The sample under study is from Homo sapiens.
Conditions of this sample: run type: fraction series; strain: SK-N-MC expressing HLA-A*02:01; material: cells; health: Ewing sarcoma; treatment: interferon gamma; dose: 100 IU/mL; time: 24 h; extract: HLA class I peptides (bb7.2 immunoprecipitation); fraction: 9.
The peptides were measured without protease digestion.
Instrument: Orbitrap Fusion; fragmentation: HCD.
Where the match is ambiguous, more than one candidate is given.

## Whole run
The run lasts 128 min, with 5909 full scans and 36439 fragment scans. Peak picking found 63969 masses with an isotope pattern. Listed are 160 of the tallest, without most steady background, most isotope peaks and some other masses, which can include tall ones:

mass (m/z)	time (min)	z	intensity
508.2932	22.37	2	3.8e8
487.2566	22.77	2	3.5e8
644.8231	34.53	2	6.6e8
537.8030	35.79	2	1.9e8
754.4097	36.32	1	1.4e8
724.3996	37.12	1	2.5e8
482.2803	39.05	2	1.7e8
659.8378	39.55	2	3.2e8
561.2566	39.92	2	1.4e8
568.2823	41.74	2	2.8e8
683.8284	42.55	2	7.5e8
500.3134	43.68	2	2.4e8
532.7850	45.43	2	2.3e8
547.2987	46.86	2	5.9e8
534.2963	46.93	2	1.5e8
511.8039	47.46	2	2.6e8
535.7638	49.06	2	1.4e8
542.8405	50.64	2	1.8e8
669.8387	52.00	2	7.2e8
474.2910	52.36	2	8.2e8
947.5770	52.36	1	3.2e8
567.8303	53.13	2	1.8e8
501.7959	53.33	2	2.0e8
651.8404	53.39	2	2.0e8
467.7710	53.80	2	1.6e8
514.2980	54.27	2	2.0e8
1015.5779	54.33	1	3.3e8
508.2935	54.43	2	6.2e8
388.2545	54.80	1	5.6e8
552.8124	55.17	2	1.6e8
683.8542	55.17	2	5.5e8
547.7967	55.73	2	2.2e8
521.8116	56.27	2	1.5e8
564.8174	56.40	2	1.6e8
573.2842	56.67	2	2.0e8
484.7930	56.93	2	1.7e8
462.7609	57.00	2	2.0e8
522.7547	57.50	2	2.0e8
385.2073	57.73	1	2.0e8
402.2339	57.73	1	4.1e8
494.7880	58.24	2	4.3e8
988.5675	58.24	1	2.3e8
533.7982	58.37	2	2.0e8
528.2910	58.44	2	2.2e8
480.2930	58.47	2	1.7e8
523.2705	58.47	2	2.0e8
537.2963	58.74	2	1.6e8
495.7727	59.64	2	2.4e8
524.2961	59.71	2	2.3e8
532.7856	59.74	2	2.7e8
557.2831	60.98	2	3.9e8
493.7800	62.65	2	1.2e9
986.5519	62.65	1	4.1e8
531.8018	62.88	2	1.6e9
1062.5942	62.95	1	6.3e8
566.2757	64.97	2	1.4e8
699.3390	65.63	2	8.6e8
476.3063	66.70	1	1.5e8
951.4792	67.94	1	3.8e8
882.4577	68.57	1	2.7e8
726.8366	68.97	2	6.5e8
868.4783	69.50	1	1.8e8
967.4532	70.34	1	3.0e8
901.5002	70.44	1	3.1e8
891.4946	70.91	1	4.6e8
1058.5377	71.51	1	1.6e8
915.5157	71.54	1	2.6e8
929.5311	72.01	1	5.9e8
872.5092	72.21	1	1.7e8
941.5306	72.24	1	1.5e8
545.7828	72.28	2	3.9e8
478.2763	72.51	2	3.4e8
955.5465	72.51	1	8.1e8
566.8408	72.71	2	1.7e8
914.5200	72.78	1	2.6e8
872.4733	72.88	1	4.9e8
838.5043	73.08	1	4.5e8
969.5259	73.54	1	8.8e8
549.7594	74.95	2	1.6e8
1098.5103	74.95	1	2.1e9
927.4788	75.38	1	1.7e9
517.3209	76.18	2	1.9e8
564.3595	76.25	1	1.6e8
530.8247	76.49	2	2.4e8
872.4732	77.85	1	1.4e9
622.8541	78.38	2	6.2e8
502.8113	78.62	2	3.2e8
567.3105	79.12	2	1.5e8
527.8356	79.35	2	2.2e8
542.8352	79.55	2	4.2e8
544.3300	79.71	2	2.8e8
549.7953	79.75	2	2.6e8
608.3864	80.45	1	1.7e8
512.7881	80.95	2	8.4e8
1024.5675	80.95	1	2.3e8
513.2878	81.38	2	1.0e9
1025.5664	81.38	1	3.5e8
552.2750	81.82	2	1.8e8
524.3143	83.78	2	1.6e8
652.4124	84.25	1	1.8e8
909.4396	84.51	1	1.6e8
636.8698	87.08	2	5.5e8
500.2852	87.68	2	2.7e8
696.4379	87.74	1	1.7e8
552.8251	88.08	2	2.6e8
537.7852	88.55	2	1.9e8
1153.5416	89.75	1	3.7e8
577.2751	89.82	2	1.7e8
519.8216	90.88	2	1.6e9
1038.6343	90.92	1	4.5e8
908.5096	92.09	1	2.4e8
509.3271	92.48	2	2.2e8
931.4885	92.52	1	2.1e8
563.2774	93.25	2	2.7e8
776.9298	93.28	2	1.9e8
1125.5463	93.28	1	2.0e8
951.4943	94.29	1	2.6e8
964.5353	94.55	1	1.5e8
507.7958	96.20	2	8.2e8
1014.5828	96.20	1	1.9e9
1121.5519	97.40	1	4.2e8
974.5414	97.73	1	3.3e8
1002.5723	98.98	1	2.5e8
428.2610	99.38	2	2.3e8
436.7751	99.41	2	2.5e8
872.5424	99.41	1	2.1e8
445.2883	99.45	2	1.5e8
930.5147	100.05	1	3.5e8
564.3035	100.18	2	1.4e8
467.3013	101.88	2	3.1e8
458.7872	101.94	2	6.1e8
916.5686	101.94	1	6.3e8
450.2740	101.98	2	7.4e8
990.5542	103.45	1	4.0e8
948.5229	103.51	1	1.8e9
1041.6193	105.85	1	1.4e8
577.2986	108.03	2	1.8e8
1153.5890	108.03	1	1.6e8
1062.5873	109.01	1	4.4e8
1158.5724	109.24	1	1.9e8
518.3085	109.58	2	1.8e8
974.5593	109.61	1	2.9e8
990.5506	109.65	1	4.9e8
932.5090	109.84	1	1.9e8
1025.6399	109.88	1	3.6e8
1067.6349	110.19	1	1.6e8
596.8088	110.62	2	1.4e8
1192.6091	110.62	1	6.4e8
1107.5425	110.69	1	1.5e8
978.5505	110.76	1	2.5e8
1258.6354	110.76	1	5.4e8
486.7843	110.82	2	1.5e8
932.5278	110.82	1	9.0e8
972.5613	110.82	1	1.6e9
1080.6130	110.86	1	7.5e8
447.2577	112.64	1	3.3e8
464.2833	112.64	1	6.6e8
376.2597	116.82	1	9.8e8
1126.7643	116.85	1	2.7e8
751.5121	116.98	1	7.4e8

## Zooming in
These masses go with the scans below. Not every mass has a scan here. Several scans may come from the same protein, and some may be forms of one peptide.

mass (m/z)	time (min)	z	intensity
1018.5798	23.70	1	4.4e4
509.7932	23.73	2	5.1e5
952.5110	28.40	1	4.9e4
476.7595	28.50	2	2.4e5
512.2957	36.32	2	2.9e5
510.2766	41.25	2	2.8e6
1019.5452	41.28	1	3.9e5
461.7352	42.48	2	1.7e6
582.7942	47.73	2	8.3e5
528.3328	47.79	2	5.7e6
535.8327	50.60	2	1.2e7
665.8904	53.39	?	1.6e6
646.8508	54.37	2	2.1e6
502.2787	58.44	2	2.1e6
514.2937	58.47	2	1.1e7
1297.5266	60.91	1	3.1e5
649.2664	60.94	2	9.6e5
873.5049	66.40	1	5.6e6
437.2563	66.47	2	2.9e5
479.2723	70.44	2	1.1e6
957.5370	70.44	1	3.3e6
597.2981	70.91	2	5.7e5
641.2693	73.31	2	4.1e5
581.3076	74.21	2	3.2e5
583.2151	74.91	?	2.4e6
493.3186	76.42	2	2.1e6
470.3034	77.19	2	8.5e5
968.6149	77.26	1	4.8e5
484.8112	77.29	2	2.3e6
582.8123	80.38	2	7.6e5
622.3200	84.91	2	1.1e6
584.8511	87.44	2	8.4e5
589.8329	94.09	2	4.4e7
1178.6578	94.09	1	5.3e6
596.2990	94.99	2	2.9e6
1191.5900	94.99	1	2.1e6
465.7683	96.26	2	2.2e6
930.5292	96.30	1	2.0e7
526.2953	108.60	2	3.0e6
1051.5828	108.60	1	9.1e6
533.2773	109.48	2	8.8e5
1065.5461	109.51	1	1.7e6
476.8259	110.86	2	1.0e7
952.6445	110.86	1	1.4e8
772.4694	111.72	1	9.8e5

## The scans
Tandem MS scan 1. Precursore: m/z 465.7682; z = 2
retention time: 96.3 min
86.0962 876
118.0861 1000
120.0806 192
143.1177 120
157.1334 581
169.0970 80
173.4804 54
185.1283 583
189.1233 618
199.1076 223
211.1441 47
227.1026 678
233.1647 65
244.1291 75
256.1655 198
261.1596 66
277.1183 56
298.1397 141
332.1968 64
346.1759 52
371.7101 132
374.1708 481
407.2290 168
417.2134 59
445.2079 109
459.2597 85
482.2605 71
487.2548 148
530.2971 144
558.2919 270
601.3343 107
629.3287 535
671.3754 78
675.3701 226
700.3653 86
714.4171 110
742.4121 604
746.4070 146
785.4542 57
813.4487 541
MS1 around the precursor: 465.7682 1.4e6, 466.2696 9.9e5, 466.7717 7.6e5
Fragment annotation:
mz,ion
118.0861,y1+
189.1233,y2+
675.3701,y6+
746.4070,y7+
185.1283,b2+
256.1655,b3+
482.2605,b5+
629.3287,b6+
742.4121,b7+
813.4487,b8+
157.1334,a2+
601.3343,a6+
714.4171,a7+
785.4542,a8+
169.0970,int(AP)
199.1076,int(PE-CO)
227.1026,int(PE)
233.1647,int(FL-CO)
261.1596,int(FL)
277.1183,int(EF)
298.1397,int(APE)
332.1968,int(FLA)
374.1708,int(PEF)
445.2079,int(APEF)
487.2548,int(PEFL)
558.2919,int(PEFLA)
86.0962,L/I immonium
120.0806,F immonium
Sequence: ALAPEFLAV, 0.99

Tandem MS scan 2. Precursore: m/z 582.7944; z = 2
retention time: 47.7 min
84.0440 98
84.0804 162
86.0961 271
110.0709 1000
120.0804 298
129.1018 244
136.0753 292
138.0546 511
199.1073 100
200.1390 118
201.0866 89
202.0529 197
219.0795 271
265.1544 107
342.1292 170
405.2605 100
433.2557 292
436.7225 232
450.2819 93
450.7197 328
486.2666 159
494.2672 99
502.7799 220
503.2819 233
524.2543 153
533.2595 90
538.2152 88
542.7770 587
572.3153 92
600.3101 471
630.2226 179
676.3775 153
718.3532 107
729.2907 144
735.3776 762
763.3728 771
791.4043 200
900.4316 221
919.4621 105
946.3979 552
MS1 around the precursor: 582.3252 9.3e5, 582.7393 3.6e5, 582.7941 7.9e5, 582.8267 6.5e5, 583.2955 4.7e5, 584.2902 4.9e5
Fragment annotation:
mz,ion
265.1544,y2+
486.2666,b4+
600.3101,b5+
763.3728,b6+
900.4316,b7+
450.7197,b7++
524.2543,b8++
572.3153,a5+
735.3776,a6+
84.0440,E-H2O immonium
86.0961,L/I immonium
110.0709,H immonium
120.0804,F immonium
136.0753,Y immonium
Sequence: RSLENYHFV, 0.99
Probably co-isolated: RLYKDDQLL (2+), giving b3+ 433.2557, b5+ 676.3775, b6+ 791.4043, b7+ 919.4621

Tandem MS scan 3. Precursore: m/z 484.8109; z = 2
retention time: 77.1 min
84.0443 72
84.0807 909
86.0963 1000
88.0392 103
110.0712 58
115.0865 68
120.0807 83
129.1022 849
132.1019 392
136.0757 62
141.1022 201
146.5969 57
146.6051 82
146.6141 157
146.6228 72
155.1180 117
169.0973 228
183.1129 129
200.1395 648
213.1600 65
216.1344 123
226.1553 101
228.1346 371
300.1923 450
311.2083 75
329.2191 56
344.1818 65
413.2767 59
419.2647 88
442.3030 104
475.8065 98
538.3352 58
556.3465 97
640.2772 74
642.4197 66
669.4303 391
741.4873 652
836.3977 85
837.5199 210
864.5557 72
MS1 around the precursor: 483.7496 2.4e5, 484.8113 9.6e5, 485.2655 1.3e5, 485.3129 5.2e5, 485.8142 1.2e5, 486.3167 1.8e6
Fragment annotation:
mz,ion
132.1019,y1+
300.1923,y3+
413.2767,y4+
741.4873,y7+
228.1346,b2+
556.3465,b5+
669.4303,b6+
837.5199,b8+
419.2647,b8++
538.3352,b5-H2O+
200.1395,a2+
475.8065,parent-H2O++
141.1022,int(PA-CO)
169.0973,int(PA)
216.1344,int(SK)
311.2083,int(LSK-H2O)
329.2191,int(LSK)
442.3030,int(LSKI)
84.0807,K-NH3 immonium
86.0963,L/I immonium
Sequence: NLSKILPAL, 0.90; or KAKEVLPAI, 0.05
Another sequence also explains some of the peaks.

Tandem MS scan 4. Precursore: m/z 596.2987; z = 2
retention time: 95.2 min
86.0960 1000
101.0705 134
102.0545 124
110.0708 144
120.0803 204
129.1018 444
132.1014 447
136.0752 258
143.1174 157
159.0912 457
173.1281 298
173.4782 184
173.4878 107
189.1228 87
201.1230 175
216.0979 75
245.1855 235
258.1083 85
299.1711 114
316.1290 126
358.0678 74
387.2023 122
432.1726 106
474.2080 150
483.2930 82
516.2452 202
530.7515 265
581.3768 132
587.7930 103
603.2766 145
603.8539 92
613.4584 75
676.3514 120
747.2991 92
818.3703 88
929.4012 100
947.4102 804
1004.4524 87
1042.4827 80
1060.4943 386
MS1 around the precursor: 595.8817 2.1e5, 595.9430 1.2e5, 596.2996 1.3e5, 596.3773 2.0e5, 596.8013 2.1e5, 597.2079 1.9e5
Fragment annotation:
mz,ion
132.1014,y1+
245.1855,y2+
676.3514,y6+
201.1230,b2+
387.2023,b3+
516.2452,b4+
603.2766,b5+
818.3703,b7+
947.4102,b8+
1060.4943,b9+
929.4012,b8-H2O+
1042.4827,b9-H2O+
173.1281,a2+
216.0979,int(SQ)
258.1083,int(QE)
316.1290,int(WE)
432.1726,int(ESSQ)
86.0960,L/I immonium
101.0705,Q immonium
102.0545,E immonium
159.0912,W immonium
Sequence: SLWESSQELL, 0.99

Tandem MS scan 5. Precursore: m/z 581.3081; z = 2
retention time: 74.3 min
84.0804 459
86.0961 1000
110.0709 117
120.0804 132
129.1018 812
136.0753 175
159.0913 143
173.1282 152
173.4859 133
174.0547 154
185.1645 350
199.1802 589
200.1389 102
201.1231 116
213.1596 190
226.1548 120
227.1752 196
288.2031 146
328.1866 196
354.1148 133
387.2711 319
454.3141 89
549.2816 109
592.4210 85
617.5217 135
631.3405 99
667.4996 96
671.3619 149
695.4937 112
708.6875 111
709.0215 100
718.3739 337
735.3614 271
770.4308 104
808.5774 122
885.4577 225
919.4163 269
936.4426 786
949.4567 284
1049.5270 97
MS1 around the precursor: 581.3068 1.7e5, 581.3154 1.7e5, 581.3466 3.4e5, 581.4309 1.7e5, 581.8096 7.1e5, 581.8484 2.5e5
Fragment annotation:
mz,ion
288.2031,y2+
549.2816,y4+
735.3614,y5+
949.4567,y7+
213.1596,b2+
328.1866,b3+
671.3619,y5-CH4SO+
770.4308,y6-CH4SO+
885.4577,y7-CH4SO+
185.1645,a2+
86.0961,L/I immonium
159.0913,W immonium
Sequence: VLDVWNM(ox)RL, 0.99

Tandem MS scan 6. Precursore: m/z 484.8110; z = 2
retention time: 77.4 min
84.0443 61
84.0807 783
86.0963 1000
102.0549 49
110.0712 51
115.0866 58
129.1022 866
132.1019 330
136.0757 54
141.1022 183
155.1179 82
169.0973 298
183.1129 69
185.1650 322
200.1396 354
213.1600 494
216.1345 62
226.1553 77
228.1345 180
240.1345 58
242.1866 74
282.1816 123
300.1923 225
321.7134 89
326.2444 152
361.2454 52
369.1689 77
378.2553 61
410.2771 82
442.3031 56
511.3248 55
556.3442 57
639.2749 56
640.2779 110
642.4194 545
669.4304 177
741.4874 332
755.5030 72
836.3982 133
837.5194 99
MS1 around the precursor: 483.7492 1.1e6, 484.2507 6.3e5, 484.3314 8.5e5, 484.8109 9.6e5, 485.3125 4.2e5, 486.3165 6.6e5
Same precursor as scan 3 and at about the same time. Recurring here: that scan's b2+, b5+, b6+, b8+, y1+, y3+ and y7+.
Fragment annotation:
mz,ion
132.1019,y1+
300.1923,y3+
741.4874,y7+
228.1345,b2+
556.3442,b5+
669.4304,b6+
837.5194,b8+
282.1816,y3-H2O+
200.1396,a2+
442.3031,int(LSKI)
84.0807,K-NH3 immonium
86.0963,L/I immonium
Sequence: NLSKILPAL, 0.90; or KAKEVLPAI, 0.05
Another sequence also explains some of the peaks.

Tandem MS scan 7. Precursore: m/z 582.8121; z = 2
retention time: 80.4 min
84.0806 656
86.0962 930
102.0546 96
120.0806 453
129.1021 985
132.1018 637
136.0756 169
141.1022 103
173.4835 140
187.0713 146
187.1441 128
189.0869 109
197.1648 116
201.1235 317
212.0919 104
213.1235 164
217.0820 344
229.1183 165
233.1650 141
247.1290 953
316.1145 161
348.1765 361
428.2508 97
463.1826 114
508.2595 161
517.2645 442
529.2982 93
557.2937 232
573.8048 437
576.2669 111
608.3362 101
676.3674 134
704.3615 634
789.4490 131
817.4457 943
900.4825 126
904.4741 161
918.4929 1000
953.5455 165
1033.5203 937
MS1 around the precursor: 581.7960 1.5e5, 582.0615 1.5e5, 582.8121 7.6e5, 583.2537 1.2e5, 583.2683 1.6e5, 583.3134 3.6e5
Fragment annotation:
mz,ion
132.1018,y1+
247.1290,y2+
348.1765,y3+
428.2508,b4+
557.2937,b5+
704.3615,b6+
817.4457,b7+
918.4929,b8+
1033.5203,b9+
517.2645,b9++
229.1183,y2-H2O+
900.4825,b8-H2O+
508.2595,b9-H2O++
529.2982,a5+
676.3674,a6+
789.4490,a7+
573.8048,parent-H2O++
187.0713,int(GE)
189.0869,int(TD-CO)
217.0820,int(TD)
316.1145,int(GEE)
463.1826,int(GEEF)
84.0806,K-NH3 immonium
86.0962,L/I immonium
102.0546,E immonium
120.0806,F immonium
Sequence: KIGEEFLTDL, 0.99

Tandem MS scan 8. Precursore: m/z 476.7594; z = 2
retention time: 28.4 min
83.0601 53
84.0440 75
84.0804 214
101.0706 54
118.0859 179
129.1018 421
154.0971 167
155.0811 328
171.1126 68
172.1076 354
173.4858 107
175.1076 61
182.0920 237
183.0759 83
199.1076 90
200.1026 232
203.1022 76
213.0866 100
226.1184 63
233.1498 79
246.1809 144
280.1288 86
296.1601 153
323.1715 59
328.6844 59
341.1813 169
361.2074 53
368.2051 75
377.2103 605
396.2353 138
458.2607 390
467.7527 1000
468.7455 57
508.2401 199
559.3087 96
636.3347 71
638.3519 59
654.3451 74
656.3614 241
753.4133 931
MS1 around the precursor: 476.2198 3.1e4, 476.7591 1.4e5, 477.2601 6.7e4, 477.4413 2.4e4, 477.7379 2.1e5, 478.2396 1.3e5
Fragment annotation:
mz,ion
118.0859,y1+
246.1809,y2+
361.2074,y3+
458.2607,y4+
559.3087,y5+
656.3614,y6+
328.6844,y6++
753.4133,y7+
377.2103,y7++
200.1026,b2+
638.3519,y6-H2O+
368.2051,y7-H2O++
182.0920,b2-H2O+
183.0759,b2-NH3+
280.1288,b3-NH3+
101.0706,a1+
172.1076,a2+
467.7527,parent-H2O++
171.1126,int(PT-CO)
199.1076,int(PT)
213.0866,int(PD)
296.1601,int(PPT)
341.1813,int(PDK)
508.2401,int(PPTPD)
636.3347,int(PPTPDK)
84.0440,Q-NH3 immonium
84.0804,K-NH3 immonium
Sequence: QAPPTPDKV, 0.99

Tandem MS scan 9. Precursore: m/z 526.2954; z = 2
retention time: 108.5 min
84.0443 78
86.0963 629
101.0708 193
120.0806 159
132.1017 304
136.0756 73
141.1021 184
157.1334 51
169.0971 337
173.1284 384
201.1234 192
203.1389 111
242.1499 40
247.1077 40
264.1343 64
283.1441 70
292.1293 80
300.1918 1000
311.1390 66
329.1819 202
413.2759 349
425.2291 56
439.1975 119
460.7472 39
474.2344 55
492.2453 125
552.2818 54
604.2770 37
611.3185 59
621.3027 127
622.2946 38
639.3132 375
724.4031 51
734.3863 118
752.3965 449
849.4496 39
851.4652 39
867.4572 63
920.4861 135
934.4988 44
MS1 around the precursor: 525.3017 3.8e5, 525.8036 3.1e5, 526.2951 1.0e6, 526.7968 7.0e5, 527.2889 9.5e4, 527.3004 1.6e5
Fragment annotation:
mz,ion
132.1017,y1+
203.1389,y2+
300.1918,y3+
413.2759,y4+
851.4652,y7+
201.1234,b2+
329.1819,b3+
492.2453,b4+
639.3132,b5+
752.3965,b6+
849.4496,b7+
920.4861,b8+
474.2344,b4-H2O+
621.3027,b5-H2O+
734.3863,b6-H2O+
173.1284,a2+
611.3185,a5+
724.4031,a6+
141.1021,int(PA-CO)
169.0971,int(PA)
242.1499,int(LQ)
264.1343,int(QY-CO)
283.1441,int(YF-CO)
292.1293,int(QY)
311.1390,int(YF)
439.1975,int(QYF)
552.2818,int(LQYF)
84.0443,Q-NH3 immonium
86.0963,L/I immonium
101.0708,Q immonium
120.0806,F immonium
136.0756,Y immonium
Sequence: SLQYFIPAL, 0.99

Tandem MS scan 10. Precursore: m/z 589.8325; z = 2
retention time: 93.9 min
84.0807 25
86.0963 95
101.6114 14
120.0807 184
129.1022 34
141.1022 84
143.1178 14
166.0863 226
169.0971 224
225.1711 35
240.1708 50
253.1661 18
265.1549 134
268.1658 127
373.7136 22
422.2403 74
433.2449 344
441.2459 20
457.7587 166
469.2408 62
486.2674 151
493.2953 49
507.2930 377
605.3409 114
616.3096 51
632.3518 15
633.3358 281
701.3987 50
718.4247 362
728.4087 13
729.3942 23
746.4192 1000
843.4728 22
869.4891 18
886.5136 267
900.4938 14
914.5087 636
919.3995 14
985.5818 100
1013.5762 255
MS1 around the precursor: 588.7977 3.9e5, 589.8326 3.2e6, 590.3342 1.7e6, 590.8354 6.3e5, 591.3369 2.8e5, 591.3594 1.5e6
Fragment annotation:
mz,ion
166.0863,y1+
265.1549,y2+
433.2449,y4+
486.2674,b4+
633.3358,b5+
746.4192,b6+
373.7136,b6++
843.4728,b7+
422.2403,b7++
914.5087,b8+
457.7587,b8++
1013.5762,b9+
507.2930,b9++
253.1661,b2-NH3+
469.2408,b4-NH3+
616.3096,b5-NH3+
728.4087,b6-H2O+
729.3942,b6-NH3+
605.3409,a5+
718.4247,a6+
886.5136,a8+
985.5818,a9+
141.1022,int(PA-CO)
169.0971,int(PA)
268.1658,int(PAV)
86.0963,L/I immonium
120.0807,F immonium
Sequence: RLSEFIPAVF, 0.99

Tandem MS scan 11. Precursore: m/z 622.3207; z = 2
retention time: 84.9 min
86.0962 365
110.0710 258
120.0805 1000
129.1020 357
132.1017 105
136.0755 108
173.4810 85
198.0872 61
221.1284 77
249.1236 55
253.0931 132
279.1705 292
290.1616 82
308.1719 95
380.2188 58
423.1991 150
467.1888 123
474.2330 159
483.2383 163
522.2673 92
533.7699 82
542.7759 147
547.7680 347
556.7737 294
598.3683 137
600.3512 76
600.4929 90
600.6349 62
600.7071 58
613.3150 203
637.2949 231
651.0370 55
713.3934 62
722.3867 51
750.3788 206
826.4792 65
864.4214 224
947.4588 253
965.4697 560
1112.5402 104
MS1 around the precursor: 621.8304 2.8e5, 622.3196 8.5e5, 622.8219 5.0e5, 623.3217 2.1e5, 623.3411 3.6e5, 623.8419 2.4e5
Fragment annotation:
mz,ion
132.1017,y1+
279.1705,y2+
380.2188,y3+
308.1719,b3+
423.1991,b4+
522.2673,b5+
637.2949,b6+
750.3788,b7+
864.4214,b8+
965.4697,b9+
483.2383,b9++
1112.5402,b10+
556.7737,b10++
290.1616,b3-H2O+
947.4588,b9-H2O+
474.2330,b9-H2O++
547.7680,b10-H2O++
722.3867,a7+
613.3150,parent-H2O++
221.1284,int(TF-CO)
249.1236,int(TF)
253.0931,int(HD)
467.1888,int(HDVD)
86.0962,L/I immonium
110.0710,H immonium
120.0805,F immonium
Sequence: GLHDVDLNTFI, 0.99

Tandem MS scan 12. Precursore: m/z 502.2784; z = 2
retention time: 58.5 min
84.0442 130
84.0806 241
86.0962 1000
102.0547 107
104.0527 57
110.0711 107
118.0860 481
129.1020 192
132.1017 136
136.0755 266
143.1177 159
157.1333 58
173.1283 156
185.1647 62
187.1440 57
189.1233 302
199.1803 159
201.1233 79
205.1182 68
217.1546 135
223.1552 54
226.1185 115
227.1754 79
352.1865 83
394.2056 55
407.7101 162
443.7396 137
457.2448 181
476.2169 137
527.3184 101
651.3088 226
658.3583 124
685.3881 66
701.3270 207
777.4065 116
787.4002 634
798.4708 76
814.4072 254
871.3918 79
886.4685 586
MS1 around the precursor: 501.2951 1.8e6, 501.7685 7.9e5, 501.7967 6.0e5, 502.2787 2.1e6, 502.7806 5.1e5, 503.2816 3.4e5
Fragment annotation:
mz,ion
118.0860,y1+
217.1546,y2+
527.3184,b5+
658.3583,b6+
787.4002,b7+
394.2056,b7++
886.4685,b8+
443.7396,b8++
84.0442,E-H2O immonium
84.0806,K-NH3 immonium
86.0962,L/I immonium
102.0547,E immonium
104.0527,M immonium
Sequence: KVLEGMEVV, 0.99

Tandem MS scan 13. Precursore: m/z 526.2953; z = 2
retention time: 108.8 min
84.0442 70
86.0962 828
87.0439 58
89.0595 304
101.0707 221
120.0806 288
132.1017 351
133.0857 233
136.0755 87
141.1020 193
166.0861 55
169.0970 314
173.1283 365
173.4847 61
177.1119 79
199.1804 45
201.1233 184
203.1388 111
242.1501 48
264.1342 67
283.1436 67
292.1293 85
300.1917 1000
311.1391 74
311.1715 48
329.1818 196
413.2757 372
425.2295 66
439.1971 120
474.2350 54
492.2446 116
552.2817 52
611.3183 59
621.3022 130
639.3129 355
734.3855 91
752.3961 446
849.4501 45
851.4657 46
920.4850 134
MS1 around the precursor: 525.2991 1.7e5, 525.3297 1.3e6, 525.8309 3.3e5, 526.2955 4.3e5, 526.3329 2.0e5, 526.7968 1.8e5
The same precursor as scan 9 and at about the same time. The peaks in common include that scan's b6+, b7+, b8+, y1+, y2+, y3+, y4+ and y7+.
Fragment annotation:
mz,ion
132.1017,y1+
203.1388,y2+
300.1917,y3+
413.2757,y4+
851.4657,y7+
201.1233,b2+
329.1818,b3+
492.2446,b4+
639.3129,b5+
752.3961,b6+
849.4501,b7+
920.4850,b8+
311.1715,b3-H2O+
474.2350,b4-H2O+
621.3022,b5-H2O+
734.3855,b6-H2O+
173.1283,a2+
611.3183,a5+
141.1020,int(PA-CO)
169.0970,int(PA)
242.1501,int(LQ)
264.1342,int(QY-CO)
283.1436,int(YF-CO)
292.1293,int(QY)
311.1391,int(YF)
439.1971,int(QYF)
552.2817,int(LQYF)
84.0442,Q-NH3 immonium
86.0962,L/I immonium
101.0707,Q immonium
120.0806,F immonium
136.0755,Y immonium
Sequence: SLQYFIPAL, 0.99

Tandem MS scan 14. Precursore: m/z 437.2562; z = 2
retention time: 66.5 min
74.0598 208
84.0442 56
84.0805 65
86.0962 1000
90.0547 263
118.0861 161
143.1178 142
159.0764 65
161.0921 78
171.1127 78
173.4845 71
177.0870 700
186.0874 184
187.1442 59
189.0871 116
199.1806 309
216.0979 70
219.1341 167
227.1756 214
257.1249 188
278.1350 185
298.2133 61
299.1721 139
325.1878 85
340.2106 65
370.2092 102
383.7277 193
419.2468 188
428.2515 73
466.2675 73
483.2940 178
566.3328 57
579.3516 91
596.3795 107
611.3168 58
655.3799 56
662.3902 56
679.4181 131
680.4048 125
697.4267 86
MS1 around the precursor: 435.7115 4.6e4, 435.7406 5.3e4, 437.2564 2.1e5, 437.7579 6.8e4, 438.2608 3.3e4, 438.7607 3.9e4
Fragment annotation:
mz,ion
90.0547,y1+
177.0870,y2+
278.1350,y3+
227.1756,b2+
298.2133,b3+
483.2940,b5+
596.3795,b6+
697.4267,b7+
159.0764,y2-H2O+
466.2675,b5-NH3+
579.3516,b6-NH3+
679.4181,b7-H2O+
680.4048,b7-NH3+
199.1806,a2+
428.2515,parent-H2O++
161.0921,int(TS-CO)
186.0874,int(AN)
189.0871,int(TS)
257.1249,int(ANA)
299.1721,int(LAN)
370.2092,int(LANA)
74.0598,T immonium
86.0962,L/I immonium
Sequence: LLANALTSA, 0.99

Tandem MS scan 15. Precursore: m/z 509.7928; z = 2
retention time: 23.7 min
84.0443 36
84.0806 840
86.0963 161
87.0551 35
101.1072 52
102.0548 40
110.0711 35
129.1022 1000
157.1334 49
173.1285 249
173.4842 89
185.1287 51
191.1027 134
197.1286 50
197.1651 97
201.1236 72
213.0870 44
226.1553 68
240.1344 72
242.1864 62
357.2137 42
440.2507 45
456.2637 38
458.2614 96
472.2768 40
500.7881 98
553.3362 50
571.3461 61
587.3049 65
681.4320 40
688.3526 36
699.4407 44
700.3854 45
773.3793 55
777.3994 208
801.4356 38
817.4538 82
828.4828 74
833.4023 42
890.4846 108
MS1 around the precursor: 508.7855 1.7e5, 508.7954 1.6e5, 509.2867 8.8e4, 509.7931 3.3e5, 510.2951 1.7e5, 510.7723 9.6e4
Fragment annotation:
mz,ion
191.1027,y2+
777.3994,y7+
890.4846,y8+
242.1864,b2+
472.2768,b4+
699.4407,b6+
828.4828,b7+
681.4320,b6-H2O+
456.2637,b8-H2O++
101.1072,a1+
500.7881,parent-H2O++
357.2137,int(EKV)
458.2614,int(TEKV)
84.0443,E-H2O immonium
84.0806,K-NH3 immonium
86.0963,L/I immonium
102.0548,E immonium
Sequence: KLTEKVETA, 0.99

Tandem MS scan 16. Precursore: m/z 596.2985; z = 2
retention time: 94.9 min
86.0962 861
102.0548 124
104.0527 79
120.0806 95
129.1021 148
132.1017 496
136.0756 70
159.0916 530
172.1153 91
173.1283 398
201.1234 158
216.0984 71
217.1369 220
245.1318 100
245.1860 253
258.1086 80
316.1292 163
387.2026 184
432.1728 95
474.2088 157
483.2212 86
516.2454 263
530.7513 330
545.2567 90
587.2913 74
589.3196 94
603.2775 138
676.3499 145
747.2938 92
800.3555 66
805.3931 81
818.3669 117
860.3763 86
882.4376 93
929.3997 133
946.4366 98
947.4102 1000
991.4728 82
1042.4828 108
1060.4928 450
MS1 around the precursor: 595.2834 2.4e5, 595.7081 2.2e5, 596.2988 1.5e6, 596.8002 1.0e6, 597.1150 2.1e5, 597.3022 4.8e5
The same precursor as scan 4 and at about the same time. The peaks in common include that scan's b4+, b5+, b7+, b8+, b9+, y1+, y2+ and y6+.
Fragment annotation:
mz,ion
132.1017,y1+
245.1860,y2+
589.3196,y5+
676.3499,y6+
805.3931,y7+
991.4728,y8+
201.1234,b2+
387.2026,b3+
516.2454,b4+
603.2775,b5+
818.3669,b7+
947.4102,b8+
1060.4928,b9+
800.3555,b7-H2O+
929.3997,b8-H2O+
1042.4828,b9-H2O+
173.1283,a2+
587.2913,parent-H2O++
216.0984,int(SQ)
258.1086,int(QE)
316.1292,int(WE)
432.1728,int(ESSQ)
86.0962,L/I immonium
102.0548,E immonium
159.0916,W immonium
Sequence: SLWESSQELL, 0.99

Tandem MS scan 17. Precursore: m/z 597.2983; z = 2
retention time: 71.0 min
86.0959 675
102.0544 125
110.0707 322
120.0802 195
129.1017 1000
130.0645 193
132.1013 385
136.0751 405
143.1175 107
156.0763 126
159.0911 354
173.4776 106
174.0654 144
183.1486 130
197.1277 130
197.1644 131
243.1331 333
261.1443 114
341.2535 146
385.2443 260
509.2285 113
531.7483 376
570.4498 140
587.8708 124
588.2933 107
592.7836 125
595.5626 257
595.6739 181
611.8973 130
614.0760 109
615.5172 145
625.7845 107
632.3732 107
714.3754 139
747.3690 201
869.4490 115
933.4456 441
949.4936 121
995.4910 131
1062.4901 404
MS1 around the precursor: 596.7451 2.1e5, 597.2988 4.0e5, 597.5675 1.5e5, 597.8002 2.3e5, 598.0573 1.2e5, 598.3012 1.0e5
Fragment annotation:
mz,ion
132.1013,y1+
261.1443,y2+
341.2535,b3+
747.3690,b7+
933.4456,b8+
1062.4901,b9+
531.7483,b9++
243.1331,y2-H2O+
869.4490,b8-CH4SO+
588.2933,parent-H2O++
86.0959,L/I immonium
102.0544,E immonium
159.0911,W immonium
Sequence: KLVDSM(ox)GWEL, 0.90

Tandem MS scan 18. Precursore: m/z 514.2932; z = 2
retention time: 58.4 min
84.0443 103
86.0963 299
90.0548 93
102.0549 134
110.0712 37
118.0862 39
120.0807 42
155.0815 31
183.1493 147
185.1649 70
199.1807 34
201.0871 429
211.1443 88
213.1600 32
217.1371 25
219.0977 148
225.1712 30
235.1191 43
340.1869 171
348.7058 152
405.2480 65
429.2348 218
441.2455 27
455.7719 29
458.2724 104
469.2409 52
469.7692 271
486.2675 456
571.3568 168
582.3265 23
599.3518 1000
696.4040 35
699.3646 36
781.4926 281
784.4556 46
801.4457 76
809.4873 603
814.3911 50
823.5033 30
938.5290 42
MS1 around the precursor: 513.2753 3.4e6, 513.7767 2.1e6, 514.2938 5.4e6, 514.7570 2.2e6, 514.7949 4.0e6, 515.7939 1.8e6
Fragment annotation:
mz,ion
90.0548,y1+
219.0977,y2+
429.2348,y4+
486.2675,b4+
599.3518,b5+
696.4040,b6+
348.7058,b6++
809.4873,b7+
405.2480,b7++
938.5290,b8+
469.7692,b8++
201.0871,y2-H2O+
469.2409,b4-NH3+
582.3265,b5-NH3+
458.2724,a4+
571.3568,a5+
781.4926,a7+
183.1493,int(IP-CO)
211.1443,int(IP)
340.1869,int(EIP)
84.0443,E-H2O immonium
86.0963,L/I immonium
102.0549,E immonium
Sequence: RLSEIPIEA, 0.99

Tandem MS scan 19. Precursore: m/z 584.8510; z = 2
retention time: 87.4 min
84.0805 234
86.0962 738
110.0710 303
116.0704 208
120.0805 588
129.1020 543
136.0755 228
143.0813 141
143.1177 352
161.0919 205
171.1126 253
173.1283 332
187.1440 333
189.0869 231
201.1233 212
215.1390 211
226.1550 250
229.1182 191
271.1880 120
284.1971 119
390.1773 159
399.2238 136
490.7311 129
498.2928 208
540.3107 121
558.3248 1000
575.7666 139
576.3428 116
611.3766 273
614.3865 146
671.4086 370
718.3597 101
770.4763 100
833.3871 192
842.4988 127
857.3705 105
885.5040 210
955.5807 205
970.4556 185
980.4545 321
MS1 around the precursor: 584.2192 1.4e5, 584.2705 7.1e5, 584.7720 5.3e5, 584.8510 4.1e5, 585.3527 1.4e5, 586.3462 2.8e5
Fragment annotation:
mz,ion
558.3248,y5+
671.4086,y6+
770.4763,y7+
885.5040,y8+
171.1126,b2+
284.1971,b3+
399.2238,b4+
498.2928,b5+
611.3766,b6+
201.1233,y2-H2O+
540.3107,y5-H2O+
143.1177,a2+
576.3428,parent-NH3++
226.1550,int(PK)
229.1182,int(LD)
84.0805,K-NH3 immonium
86.0962,L/I immonium
Sequence: GLLDVLPKNSL, 0.99

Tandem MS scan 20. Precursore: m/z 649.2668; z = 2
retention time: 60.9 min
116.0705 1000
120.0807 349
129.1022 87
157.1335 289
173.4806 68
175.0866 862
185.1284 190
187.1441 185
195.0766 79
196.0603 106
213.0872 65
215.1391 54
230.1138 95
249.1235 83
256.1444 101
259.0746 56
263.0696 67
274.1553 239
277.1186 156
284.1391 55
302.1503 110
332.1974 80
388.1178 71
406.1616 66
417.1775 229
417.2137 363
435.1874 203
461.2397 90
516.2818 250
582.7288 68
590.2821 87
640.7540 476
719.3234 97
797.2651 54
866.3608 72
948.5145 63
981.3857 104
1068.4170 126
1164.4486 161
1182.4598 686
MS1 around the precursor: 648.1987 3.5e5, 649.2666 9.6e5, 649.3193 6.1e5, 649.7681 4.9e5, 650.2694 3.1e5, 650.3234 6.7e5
Fragment annotation:
mz,ion
116.0705,y1+
230.1138,y2+
185.1284,b2+
332.1974,b3+
461.2397,b4+
590.2821,b5+
719.3234,b6+
866.3608,b7+
981.3857,b8+
1068.4170,b9+
1182.4598,b10+
213.0872,y2-NH3+
1164.4486,b10-H2O+
157.1335,a2+
640.7540,parent-NH3++
249.1235,int(FE-CO)
263.0696,int(M(ox)D)
277.1186,int(FE)
406.1616,int(FEE)
120.0807,F immonium
Sequence: ALFEEEM(ox)DSNP, 0.99

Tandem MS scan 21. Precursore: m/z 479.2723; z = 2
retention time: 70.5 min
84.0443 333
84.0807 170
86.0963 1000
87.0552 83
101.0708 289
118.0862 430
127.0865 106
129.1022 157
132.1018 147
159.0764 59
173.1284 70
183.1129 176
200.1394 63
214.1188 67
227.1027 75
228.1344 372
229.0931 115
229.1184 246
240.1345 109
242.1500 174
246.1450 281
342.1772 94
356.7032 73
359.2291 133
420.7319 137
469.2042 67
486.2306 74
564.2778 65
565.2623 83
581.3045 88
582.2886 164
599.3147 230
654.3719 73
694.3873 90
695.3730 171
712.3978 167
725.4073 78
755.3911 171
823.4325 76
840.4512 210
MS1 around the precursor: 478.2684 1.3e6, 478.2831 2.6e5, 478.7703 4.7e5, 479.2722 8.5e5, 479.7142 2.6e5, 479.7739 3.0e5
Fragment annotation:
mz,ion
118.0862,y1+
246.1450,y2+
359.2291,y3+
159.0764,b2+
486.2306,b5+
599.3147,b6+
712.3978,b7+
840.4512,b8+
228.1344,y2-H2O+
229.1184,y2-NH3+
240.1345,b3-H2O+
469.2042,b5-NH3+
581.3045,b6-H2O+
582.2886,b6-NH3+
694.3873,b7-H2O+
695.3730,b7-NH3+
823.4325,b8-NH3+
214.1188,int(VN)
229.0931,int(NN)
242.1500,int(IQ)
342.1772,int(NNI)
84.0443,Q-NH3 immonium
86.0963,L/I immonium
87.0552,N immonium
101.0708,Q immonium
Sequence: GTVNNIIQV, 0.98

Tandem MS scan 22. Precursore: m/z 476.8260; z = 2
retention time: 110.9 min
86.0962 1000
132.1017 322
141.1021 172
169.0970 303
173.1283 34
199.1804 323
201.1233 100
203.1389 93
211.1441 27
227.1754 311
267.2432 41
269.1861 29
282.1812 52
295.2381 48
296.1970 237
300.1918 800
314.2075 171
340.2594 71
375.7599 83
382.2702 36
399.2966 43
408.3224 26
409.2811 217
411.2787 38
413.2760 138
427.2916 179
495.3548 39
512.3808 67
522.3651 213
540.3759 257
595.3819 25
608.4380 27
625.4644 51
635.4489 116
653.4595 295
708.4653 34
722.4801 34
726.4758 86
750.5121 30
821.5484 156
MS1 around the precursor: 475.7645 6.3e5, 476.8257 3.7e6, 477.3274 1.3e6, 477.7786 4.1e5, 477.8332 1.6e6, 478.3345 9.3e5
Fragment annotation:
mz,ion
132.1017,y1+
203.1389,y2+
300.1918,y3+
413.2760,y4+
726.4758,y7+
227.1754,b2+
340.2594,b3+
427.2916,b4+
540.3759,b5+
653.4595,b6+
750.5121,b7+
821.5484,b8+
282.1812,y3-H2O+
595.3819,y6-H2O+
708.4653,y7-H2O+
409.2811,b4-H2O+
522.3651,b5-H2O+
635.4489,b6-H2O+
199.1804,a2+
399.2966,a4+
512.3808,a5+
625.4644,a6+
141.1021,int(PA-CO)
169.0970,int(PA)
173.1283,int(LS-CO)
201.1233,int(LS)
211.1441,int(LP)
296.1970,int(LLS-H2O)
314.2075,int(LLS)
86.0962,L/I immonium
Sequence: LLLSLLPAL, 0.99

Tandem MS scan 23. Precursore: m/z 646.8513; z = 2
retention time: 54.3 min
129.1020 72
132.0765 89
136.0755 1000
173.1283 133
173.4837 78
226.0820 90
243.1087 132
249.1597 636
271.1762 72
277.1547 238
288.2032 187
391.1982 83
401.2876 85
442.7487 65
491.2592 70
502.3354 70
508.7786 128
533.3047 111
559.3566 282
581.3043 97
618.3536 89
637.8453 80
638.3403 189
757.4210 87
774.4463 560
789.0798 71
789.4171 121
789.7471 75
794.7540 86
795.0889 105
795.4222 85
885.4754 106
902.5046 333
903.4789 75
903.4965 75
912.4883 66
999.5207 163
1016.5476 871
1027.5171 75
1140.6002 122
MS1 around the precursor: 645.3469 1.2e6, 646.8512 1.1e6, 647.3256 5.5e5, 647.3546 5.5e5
Fragment annotation:
mz,ion
288.2032,y2+
401.2876,y3+
502.3354,y4+
559.3566,y5+
774.4463,y7+
902.5046,y8+
1016.5476,y9+
508.7786,y9++
277.1547,b2+
391.1982,b3+
581.3043,b10++
271.1762,y2-NH3+
757.4210,y7-NH3+
885.4754,y8-NH3+
442.7487,y8-H2O++
999.5207,y9-NH3+
249.1597,a2+
637.8453,parent-H2O++
638.3403,parent-NH3++
243.1087,int(NQ)
136.0755,Y immonium
Sequence: YLNQQSGTIRL, 0.99

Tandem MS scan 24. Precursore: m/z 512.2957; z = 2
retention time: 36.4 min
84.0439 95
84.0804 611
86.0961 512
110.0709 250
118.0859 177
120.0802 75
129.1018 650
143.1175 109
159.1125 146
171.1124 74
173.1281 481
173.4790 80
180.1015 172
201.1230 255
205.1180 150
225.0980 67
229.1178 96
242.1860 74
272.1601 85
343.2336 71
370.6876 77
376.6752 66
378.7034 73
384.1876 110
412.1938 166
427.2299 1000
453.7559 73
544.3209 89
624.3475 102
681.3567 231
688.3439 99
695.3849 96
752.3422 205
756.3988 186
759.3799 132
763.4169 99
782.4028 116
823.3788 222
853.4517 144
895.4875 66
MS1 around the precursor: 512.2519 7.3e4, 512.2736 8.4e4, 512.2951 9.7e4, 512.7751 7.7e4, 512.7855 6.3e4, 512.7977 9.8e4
Fragment annotation:
mz,ion
118.0859,y1+
384.1876,y3+
681.3567,y6+
782.4028,y7+
895.4875,y8+
242.1860,b2+
343.2336,b3+
453.7559,b8++
229.1178,y2-H2O+
84.0439,E-H2O immonium
84.0804,K-NH3 immonium
86.0961,L/I immonium
110.0709,H immonium
Sequence: KLTPLSHEV, 0.99

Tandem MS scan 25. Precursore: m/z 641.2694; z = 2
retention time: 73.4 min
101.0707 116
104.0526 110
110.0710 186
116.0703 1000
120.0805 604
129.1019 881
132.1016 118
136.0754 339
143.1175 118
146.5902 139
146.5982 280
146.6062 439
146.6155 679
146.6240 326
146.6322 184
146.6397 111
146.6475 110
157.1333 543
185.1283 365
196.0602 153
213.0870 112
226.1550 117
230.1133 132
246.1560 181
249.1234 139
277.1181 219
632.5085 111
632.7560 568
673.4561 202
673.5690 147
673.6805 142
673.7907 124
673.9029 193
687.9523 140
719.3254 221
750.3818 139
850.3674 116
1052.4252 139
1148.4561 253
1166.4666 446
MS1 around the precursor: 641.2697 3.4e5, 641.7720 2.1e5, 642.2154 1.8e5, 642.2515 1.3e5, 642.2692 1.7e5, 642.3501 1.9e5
Against scan 20, this peptide measures about 15.99 Da lighter. The peaks in common include that scan's b2+, b6+, y1+ and y2+. Moved by the same mass: scan 20's b7+ to 850.3674, b9+ to 1052.4252, b10+ to 1166.4666.
Fragment annotation:
mz,ion
116.0703,y1+
230.1133,y2+
185.1283,b2+
719.3254,b6+
850.3674,b7+
1052.4252,b9+
1166.4666,b10+
213.0870,y2-NH3+
1148.4561,b10-H2O+
157.1333,a2+
632.7560,parent-NH3++
249.1234,int(FE-CO)
277.1181,int(FE)
104.0526,M immonium
120.0805,F immonium
Sequence: ALFEEEMDSNP, 0.99

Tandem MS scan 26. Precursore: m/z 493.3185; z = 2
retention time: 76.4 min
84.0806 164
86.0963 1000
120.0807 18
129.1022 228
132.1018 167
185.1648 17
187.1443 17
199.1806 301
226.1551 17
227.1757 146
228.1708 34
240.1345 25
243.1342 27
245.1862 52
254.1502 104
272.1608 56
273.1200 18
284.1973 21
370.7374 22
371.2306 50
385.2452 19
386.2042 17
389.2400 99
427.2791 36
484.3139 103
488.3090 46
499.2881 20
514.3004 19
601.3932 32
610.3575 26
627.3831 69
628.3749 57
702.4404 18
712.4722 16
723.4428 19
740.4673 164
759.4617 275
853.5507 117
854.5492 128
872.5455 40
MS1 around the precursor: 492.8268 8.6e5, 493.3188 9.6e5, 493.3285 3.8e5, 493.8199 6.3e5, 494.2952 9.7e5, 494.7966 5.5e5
Fragment annotation:
mz,ion
132.1018,y1+
389.2400,y3+
488.3090,y4+
601.3932,y5+
702.4404,y6+
759.4617,y7+
872.5455,y8+
227.1757,b2+
284.1973,b3+
385.2452,b4+
243.1342,y2-H2O+
371.2306,y3-H2O+
199.1806,a2+
484.3139,parent-H2O++
228.1708,int(VK)
254.1502,int(LGT-H2O)
272.1608,int(LGT)
84.0806,K-NH3 immonium
86.0963,L/I immonium
Sequence: LLGTLVKEL, 0.99

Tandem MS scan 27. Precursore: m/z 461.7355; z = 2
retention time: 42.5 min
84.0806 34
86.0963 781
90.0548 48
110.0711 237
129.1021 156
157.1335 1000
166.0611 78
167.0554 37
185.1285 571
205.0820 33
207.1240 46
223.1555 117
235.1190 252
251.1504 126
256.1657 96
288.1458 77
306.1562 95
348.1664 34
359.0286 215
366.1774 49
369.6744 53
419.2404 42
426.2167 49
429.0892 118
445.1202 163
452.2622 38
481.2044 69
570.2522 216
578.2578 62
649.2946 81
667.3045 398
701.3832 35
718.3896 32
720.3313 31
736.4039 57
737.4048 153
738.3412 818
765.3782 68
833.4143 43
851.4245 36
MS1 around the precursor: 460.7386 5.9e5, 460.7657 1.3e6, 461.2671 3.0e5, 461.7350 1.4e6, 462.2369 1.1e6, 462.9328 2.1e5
Fragment annotation:
mz,ion
90.0548,y1+
205.0820,y2+
570.2522,y5+
667.3045,y6+
738.3412,y7+
369.6744,y7++
851.4245,y8+
426.2167,y8++
185.1285,b2+
256.1657,b3+
718.3896,b7+
833.4143,b8+
649.2946,y6-H2O+
720.3313,y7-H2O+
157.1335,a2+
207.1240,int(PH-CO)
223.1555,int(HL-CO)
235.1190,int(PH)
251.1504,int(HL)
306.1562,int(APH)
366.1774,int(HLD)
419.2404,int(LAPH)
481.2044,int(HLDD)
578.2578,int(PHLDD)
86.0963,L/I immonium
110.0711,H immonium
Sequence: ALAPHLDDA, 0.99

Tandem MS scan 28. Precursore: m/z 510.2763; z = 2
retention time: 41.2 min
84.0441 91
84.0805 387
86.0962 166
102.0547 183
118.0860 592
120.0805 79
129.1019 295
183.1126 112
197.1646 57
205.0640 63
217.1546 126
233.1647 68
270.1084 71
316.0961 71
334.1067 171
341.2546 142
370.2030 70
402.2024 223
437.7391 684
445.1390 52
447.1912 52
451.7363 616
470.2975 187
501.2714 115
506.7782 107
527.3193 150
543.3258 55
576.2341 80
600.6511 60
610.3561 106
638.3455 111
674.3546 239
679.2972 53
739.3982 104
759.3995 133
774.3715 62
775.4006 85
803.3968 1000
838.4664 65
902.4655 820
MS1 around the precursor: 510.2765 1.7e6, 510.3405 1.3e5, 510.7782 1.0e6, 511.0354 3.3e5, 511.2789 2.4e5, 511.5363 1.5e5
Compared with scan 12, the neutral mass is about 16.00 Da heavier. Shared peaks include scan 12's b5+, y1+ and y2+. Shifted by that mass, divided by the ion's charge: scan 12's b6+ to 674.3546, b7+ to 803.3968, b7++ to 402.2024, b8+ to 902.4655, b8++ to 451.7363.
Fragment annotation:
mz,ion
118.0860,y1+
217.1546,y2+
679.2972,y6+
341.2546,b3+
470.2975,b4+
527.3193,b5+
674.3546,b6+
803.3968,b7+
402.2024,b7++
902.4655,b8+
451.7363,b8++
774.3715,y7-H2O+
610.3561,b6-CH4SO+
739.3982,b7-CH4SO+
838.4664,b8-CH4SO+
775.4006,a7+
501.2714,parent-H2O++
205.0640,int(GM(ox))
316.0961,int(EGM(ox)-H2O)
334.1067,int(EGM(ox))
447.1912,int(LEGM(ox))
84.0441,E-H2O immonium
84.0805,K-NH3 immonium
86.0962,L/I immonium
102.0547,E immonium
Sequence: KVLEGM(ox)EVV, 0.99

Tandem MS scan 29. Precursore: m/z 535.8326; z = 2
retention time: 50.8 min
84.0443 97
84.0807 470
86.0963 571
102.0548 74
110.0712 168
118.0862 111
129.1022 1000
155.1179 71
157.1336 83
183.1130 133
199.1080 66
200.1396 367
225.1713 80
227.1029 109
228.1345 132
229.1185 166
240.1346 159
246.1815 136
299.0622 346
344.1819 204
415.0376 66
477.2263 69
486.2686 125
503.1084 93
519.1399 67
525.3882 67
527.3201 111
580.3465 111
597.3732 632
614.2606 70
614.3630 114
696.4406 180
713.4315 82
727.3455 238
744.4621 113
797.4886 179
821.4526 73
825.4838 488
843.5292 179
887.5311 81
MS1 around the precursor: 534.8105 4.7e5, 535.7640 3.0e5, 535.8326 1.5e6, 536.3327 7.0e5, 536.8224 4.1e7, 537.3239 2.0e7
Fragment annotation:
mz,ion
118.0862,y1+
246.1815,y2+
597.3732,b5+
696.4406,b6+
825.4838,b7+
580.3465,b5-NH3+
797.4886,a7+
527.3201,parent-NH3++
84.0443,E-H2O immonium
84.0807,K-NH3 immonium
86.0963,L/I immonium
102.0548,E immonium
Sequence: RILVDVEKV, 0.99

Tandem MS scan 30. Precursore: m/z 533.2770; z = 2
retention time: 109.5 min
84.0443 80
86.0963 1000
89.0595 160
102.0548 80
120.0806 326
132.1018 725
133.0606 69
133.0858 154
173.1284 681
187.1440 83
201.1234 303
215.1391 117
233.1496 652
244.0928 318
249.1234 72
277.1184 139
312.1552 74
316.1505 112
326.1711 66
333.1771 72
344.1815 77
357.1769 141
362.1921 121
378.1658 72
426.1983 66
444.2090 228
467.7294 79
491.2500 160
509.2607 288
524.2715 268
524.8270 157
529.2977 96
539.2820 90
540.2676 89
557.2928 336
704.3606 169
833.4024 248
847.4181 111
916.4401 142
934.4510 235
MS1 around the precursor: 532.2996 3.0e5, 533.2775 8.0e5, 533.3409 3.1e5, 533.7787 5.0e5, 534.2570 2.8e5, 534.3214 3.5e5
Fragment annotation:
mz,ion
132.1018,y1+
233.1496,y2+
362.1921,y3+
509.2607,y4+
201.1234,b2+
316.1505,b3+
444.2090,b4+
557.2928,b5+
704.3606,b6+
833.4024,b7+
934.4510,b8+
215.1391,y2-H2O+
344.1815,y3-H2O+
491.2500,y4-H2O+
847.4181,y7-H2O+
426.1983,b4-H2O+
539.2820,b5-H2O+
540.2676,b5-NH3+
916.4401,b8-H2O+
173.1284,a2+
529.2977,a5+
524.2715,parent-H2O++
244.0928,int(DQ)
249.1234,int(FE-CO)
277.1184,int(FE)
357.1769,int(LDQ)
378.1658,int(FET)
84.0443,E-H2O immonium
86.0963,L/I immonium
102.0548,E immonium
120.0806,F immonium
Sequence: SLDQIFETL, 0.95

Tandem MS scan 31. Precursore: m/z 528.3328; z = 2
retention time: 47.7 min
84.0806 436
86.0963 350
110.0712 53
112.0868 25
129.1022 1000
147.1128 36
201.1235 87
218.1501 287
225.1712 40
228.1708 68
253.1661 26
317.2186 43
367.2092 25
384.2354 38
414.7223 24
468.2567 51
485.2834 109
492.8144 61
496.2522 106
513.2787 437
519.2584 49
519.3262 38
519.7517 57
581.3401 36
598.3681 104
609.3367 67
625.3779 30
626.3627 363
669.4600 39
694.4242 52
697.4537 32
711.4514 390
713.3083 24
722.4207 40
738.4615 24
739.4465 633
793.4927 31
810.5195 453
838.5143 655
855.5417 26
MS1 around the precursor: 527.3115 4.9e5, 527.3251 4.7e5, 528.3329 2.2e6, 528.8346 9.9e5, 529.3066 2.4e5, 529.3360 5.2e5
Fragment annotation:
mz,ion
218.1501,y2+
317.2186,y3+
384.2354,b3+
513.2787,b4+
626.3627,b5+
739.4465,b6+
838.5143,b7+
201.1235,y2-NH3+
253.1661,b2-NH3+
367.2092,b3-NH3+
496.2522,b4-NH3+
609.3367,b5-NH3+
722.4207,b6-NH3+
485.2834,a4+
598.3681,a5+
711.4514,a6+
810.5195,a7+
519.3262,parent-H2O++
228.1708,int(VK)
84.0806,K-NH3 immonium
86.0963,L/I immonium
112.0868,R-NH3 immonium
Sequence: RLNELLVKA, 0.99

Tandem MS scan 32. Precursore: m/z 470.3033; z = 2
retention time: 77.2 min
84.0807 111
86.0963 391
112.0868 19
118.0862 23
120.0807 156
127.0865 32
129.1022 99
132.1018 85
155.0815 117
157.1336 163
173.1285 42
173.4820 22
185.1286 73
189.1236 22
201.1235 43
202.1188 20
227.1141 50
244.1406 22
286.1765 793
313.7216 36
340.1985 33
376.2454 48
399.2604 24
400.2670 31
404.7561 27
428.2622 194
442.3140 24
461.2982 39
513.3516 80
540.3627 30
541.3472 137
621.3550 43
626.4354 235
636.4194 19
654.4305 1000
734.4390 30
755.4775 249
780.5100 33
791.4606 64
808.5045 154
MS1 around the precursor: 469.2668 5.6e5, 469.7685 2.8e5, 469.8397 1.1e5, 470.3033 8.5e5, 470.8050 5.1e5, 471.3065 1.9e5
Fragment annotation:
mz,ion
132.1018,y1+
189.1236,y2+
286.1765,y3+
399.2604,y4+
755.4775,y7+
185.1286,b2+
428.2622,b4+
541.3472,b5+
654.4305,b6+
376.2454,b7++
808.5045,b8+
404.7561,b8++
636.4194,b6-H2O+
157.1336,a2+
400.2670,a4+
513.3516,a5+
626.4354,a6+
780.5100,a8+
461.2982,parent-H2O++
127.0865,int(PG-CO)
155.0815,int(PG)
173.1285,int(LS-CO)
201.1235,int(LS)
244.1406,int(SR)
86.0963,L/I immonium
112.0868,R-NH3 immonium
Sequence: ALSRLLPGL, 0.99

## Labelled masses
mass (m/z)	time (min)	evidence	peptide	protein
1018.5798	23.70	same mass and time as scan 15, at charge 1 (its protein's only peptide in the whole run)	KLTEKVETA	CRACD (rests on one peptide)
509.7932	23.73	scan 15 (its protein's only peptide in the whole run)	KLTEKVETA	CRACD (rests on one peptide)
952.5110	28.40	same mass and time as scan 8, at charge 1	QAPPTPDKV	SLC12A7
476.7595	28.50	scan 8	QAPPTPDKV	SLC12A7
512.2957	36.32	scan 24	KLTPLSHEV	EIF2S3B (or a close relative)
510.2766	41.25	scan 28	KVLEGM(ox)EVV	PPIB
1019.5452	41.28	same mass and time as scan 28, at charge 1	KVLEGM(ox)EVV	PPIB
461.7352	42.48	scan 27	ALAPHLDDA	DNAAF5
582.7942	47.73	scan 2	RSLENYHFV	CLINT1
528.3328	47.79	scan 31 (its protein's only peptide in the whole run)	RLNELLVKA	TRAP1 (rests on one peptide)
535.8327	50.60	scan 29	RILVDVEKV	PYGB
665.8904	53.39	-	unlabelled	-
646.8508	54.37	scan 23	YLNQQSGTIRL	UBR5
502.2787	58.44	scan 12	KVLEGMEVV	PPIB
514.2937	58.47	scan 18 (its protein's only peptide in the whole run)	RLSEIPIEA	LRCH3 (rests on one peptide)
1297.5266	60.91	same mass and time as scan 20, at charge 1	ALFEEEM(ox)DSNP	SLC12A7
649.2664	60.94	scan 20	ALFEEEM(ox)DSNP	SLC12A7
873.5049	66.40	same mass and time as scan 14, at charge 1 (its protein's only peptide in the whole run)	LLANALTSA	TMEM33 (rests on one peptide)
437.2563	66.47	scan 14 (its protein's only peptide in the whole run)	LLANALTSA	TMEM33 (rests on one peptide)
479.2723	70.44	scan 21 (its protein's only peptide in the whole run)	GTVNNIIQV	PRKAB1 (rests on one peptide)
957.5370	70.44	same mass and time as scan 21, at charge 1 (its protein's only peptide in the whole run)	GTVNNIIQV	PRKAB1 (rests on one peptide)
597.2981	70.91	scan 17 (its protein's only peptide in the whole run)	KLVDSM(ox)GWEL	RECQL4 (rests on one peptide)
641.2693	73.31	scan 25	ALFEEEMDSNP	SLC12A7
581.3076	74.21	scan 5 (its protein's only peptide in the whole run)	VLDVWNM(ox)RL	NDUFB11 (rests on one peptide)
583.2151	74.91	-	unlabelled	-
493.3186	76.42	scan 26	LLGTLVKEL	UBR5
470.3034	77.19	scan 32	ALSRLLPGL	DNAAF5
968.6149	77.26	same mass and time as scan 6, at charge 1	NLSKILPAL	DNAAF5
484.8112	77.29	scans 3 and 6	NLSKILPAL	DNAAF5
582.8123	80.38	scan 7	KIGEEFLTDL	PYGB
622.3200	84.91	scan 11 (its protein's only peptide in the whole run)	GLHDVDLNTFI	HAPSTR1 (rests on one peptide)
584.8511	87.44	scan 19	GLLDVLPKNSL	UBR5
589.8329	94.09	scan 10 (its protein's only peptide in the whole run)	RLSEFIPAVF	WASHC5 (rests on one peptide)
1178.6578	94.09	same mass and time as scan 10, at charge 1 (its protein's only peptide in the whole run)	RLSEFIPAVF	WASHC5 (rests on one peptide)
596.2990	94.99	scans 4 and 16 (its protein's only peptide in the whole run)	SLWESSQELL	STAG1 (rests on one peptide)
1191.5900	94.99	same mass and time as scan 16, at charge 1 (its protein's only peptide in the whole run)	SLWESSQELL	STAG1 (rests on one peptide)
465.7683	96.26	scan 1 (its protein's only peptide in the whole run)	ALAPEFLAV	OGFOD2 (rests on one peptide)
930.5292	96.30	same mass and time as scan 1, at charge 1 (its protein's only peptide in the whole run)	ALAPEFLAV	OGFOD2 (rests on one peptide)
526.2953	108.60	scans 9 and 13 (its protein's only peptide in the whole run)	SLQYFIPAL	HUS1B (or a close relative) (rests on one peptide)
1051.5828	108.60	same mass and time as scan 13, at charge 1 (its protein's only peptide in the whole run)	SLQYFIPAL	HUS1B (or a close relative) (rests on one peptide)
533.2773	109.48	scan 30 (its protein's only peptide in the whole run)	SLDQIFETL	CDCA4 (rests on one peptide)
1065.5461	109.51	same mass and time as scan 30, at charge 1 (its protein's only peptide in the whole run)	SLDQIFETL	CDCA4 (rests on one peptide)
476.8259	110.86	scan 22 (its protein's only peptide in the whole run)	LLLSLLPAL	LY6E (rests on one peptide)
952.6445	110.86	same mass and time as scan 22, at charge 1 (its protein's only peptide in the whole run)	LLLSLLPAL	LY6E (rests on one peptide)
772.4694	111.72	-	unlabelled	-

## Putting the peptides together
- Scans 3, 6, 27 and 32: 3 peptides of Dynein axonemal assembly factor 5 (DNAAF5, Q86Y56). These scans cover residues 30-38, 159-167 and 356-364 of its 855 residues.
- Scans 7 and 29: 2 peptides of Glycogen phosphorylase, brain form (PYGB, P11216). These scans cover residues 352-360 and 507-516 of its 843 residues.
- Scans 8, 20 and 25: 2 peptides of Solute carrier family 12 member 7 (SLC12A7, Q9Y666). These scans cover residues 70-80 and 969-977 of its 1083 residues.
- Scans 19, 23 and 26: 3 peptides of E3 ubiquitin-protein ligase UBR5 (UBR5, O95071). These scans cover residues 1370-1380, 1401-1409 and 2657-2667 of its 2799 residues.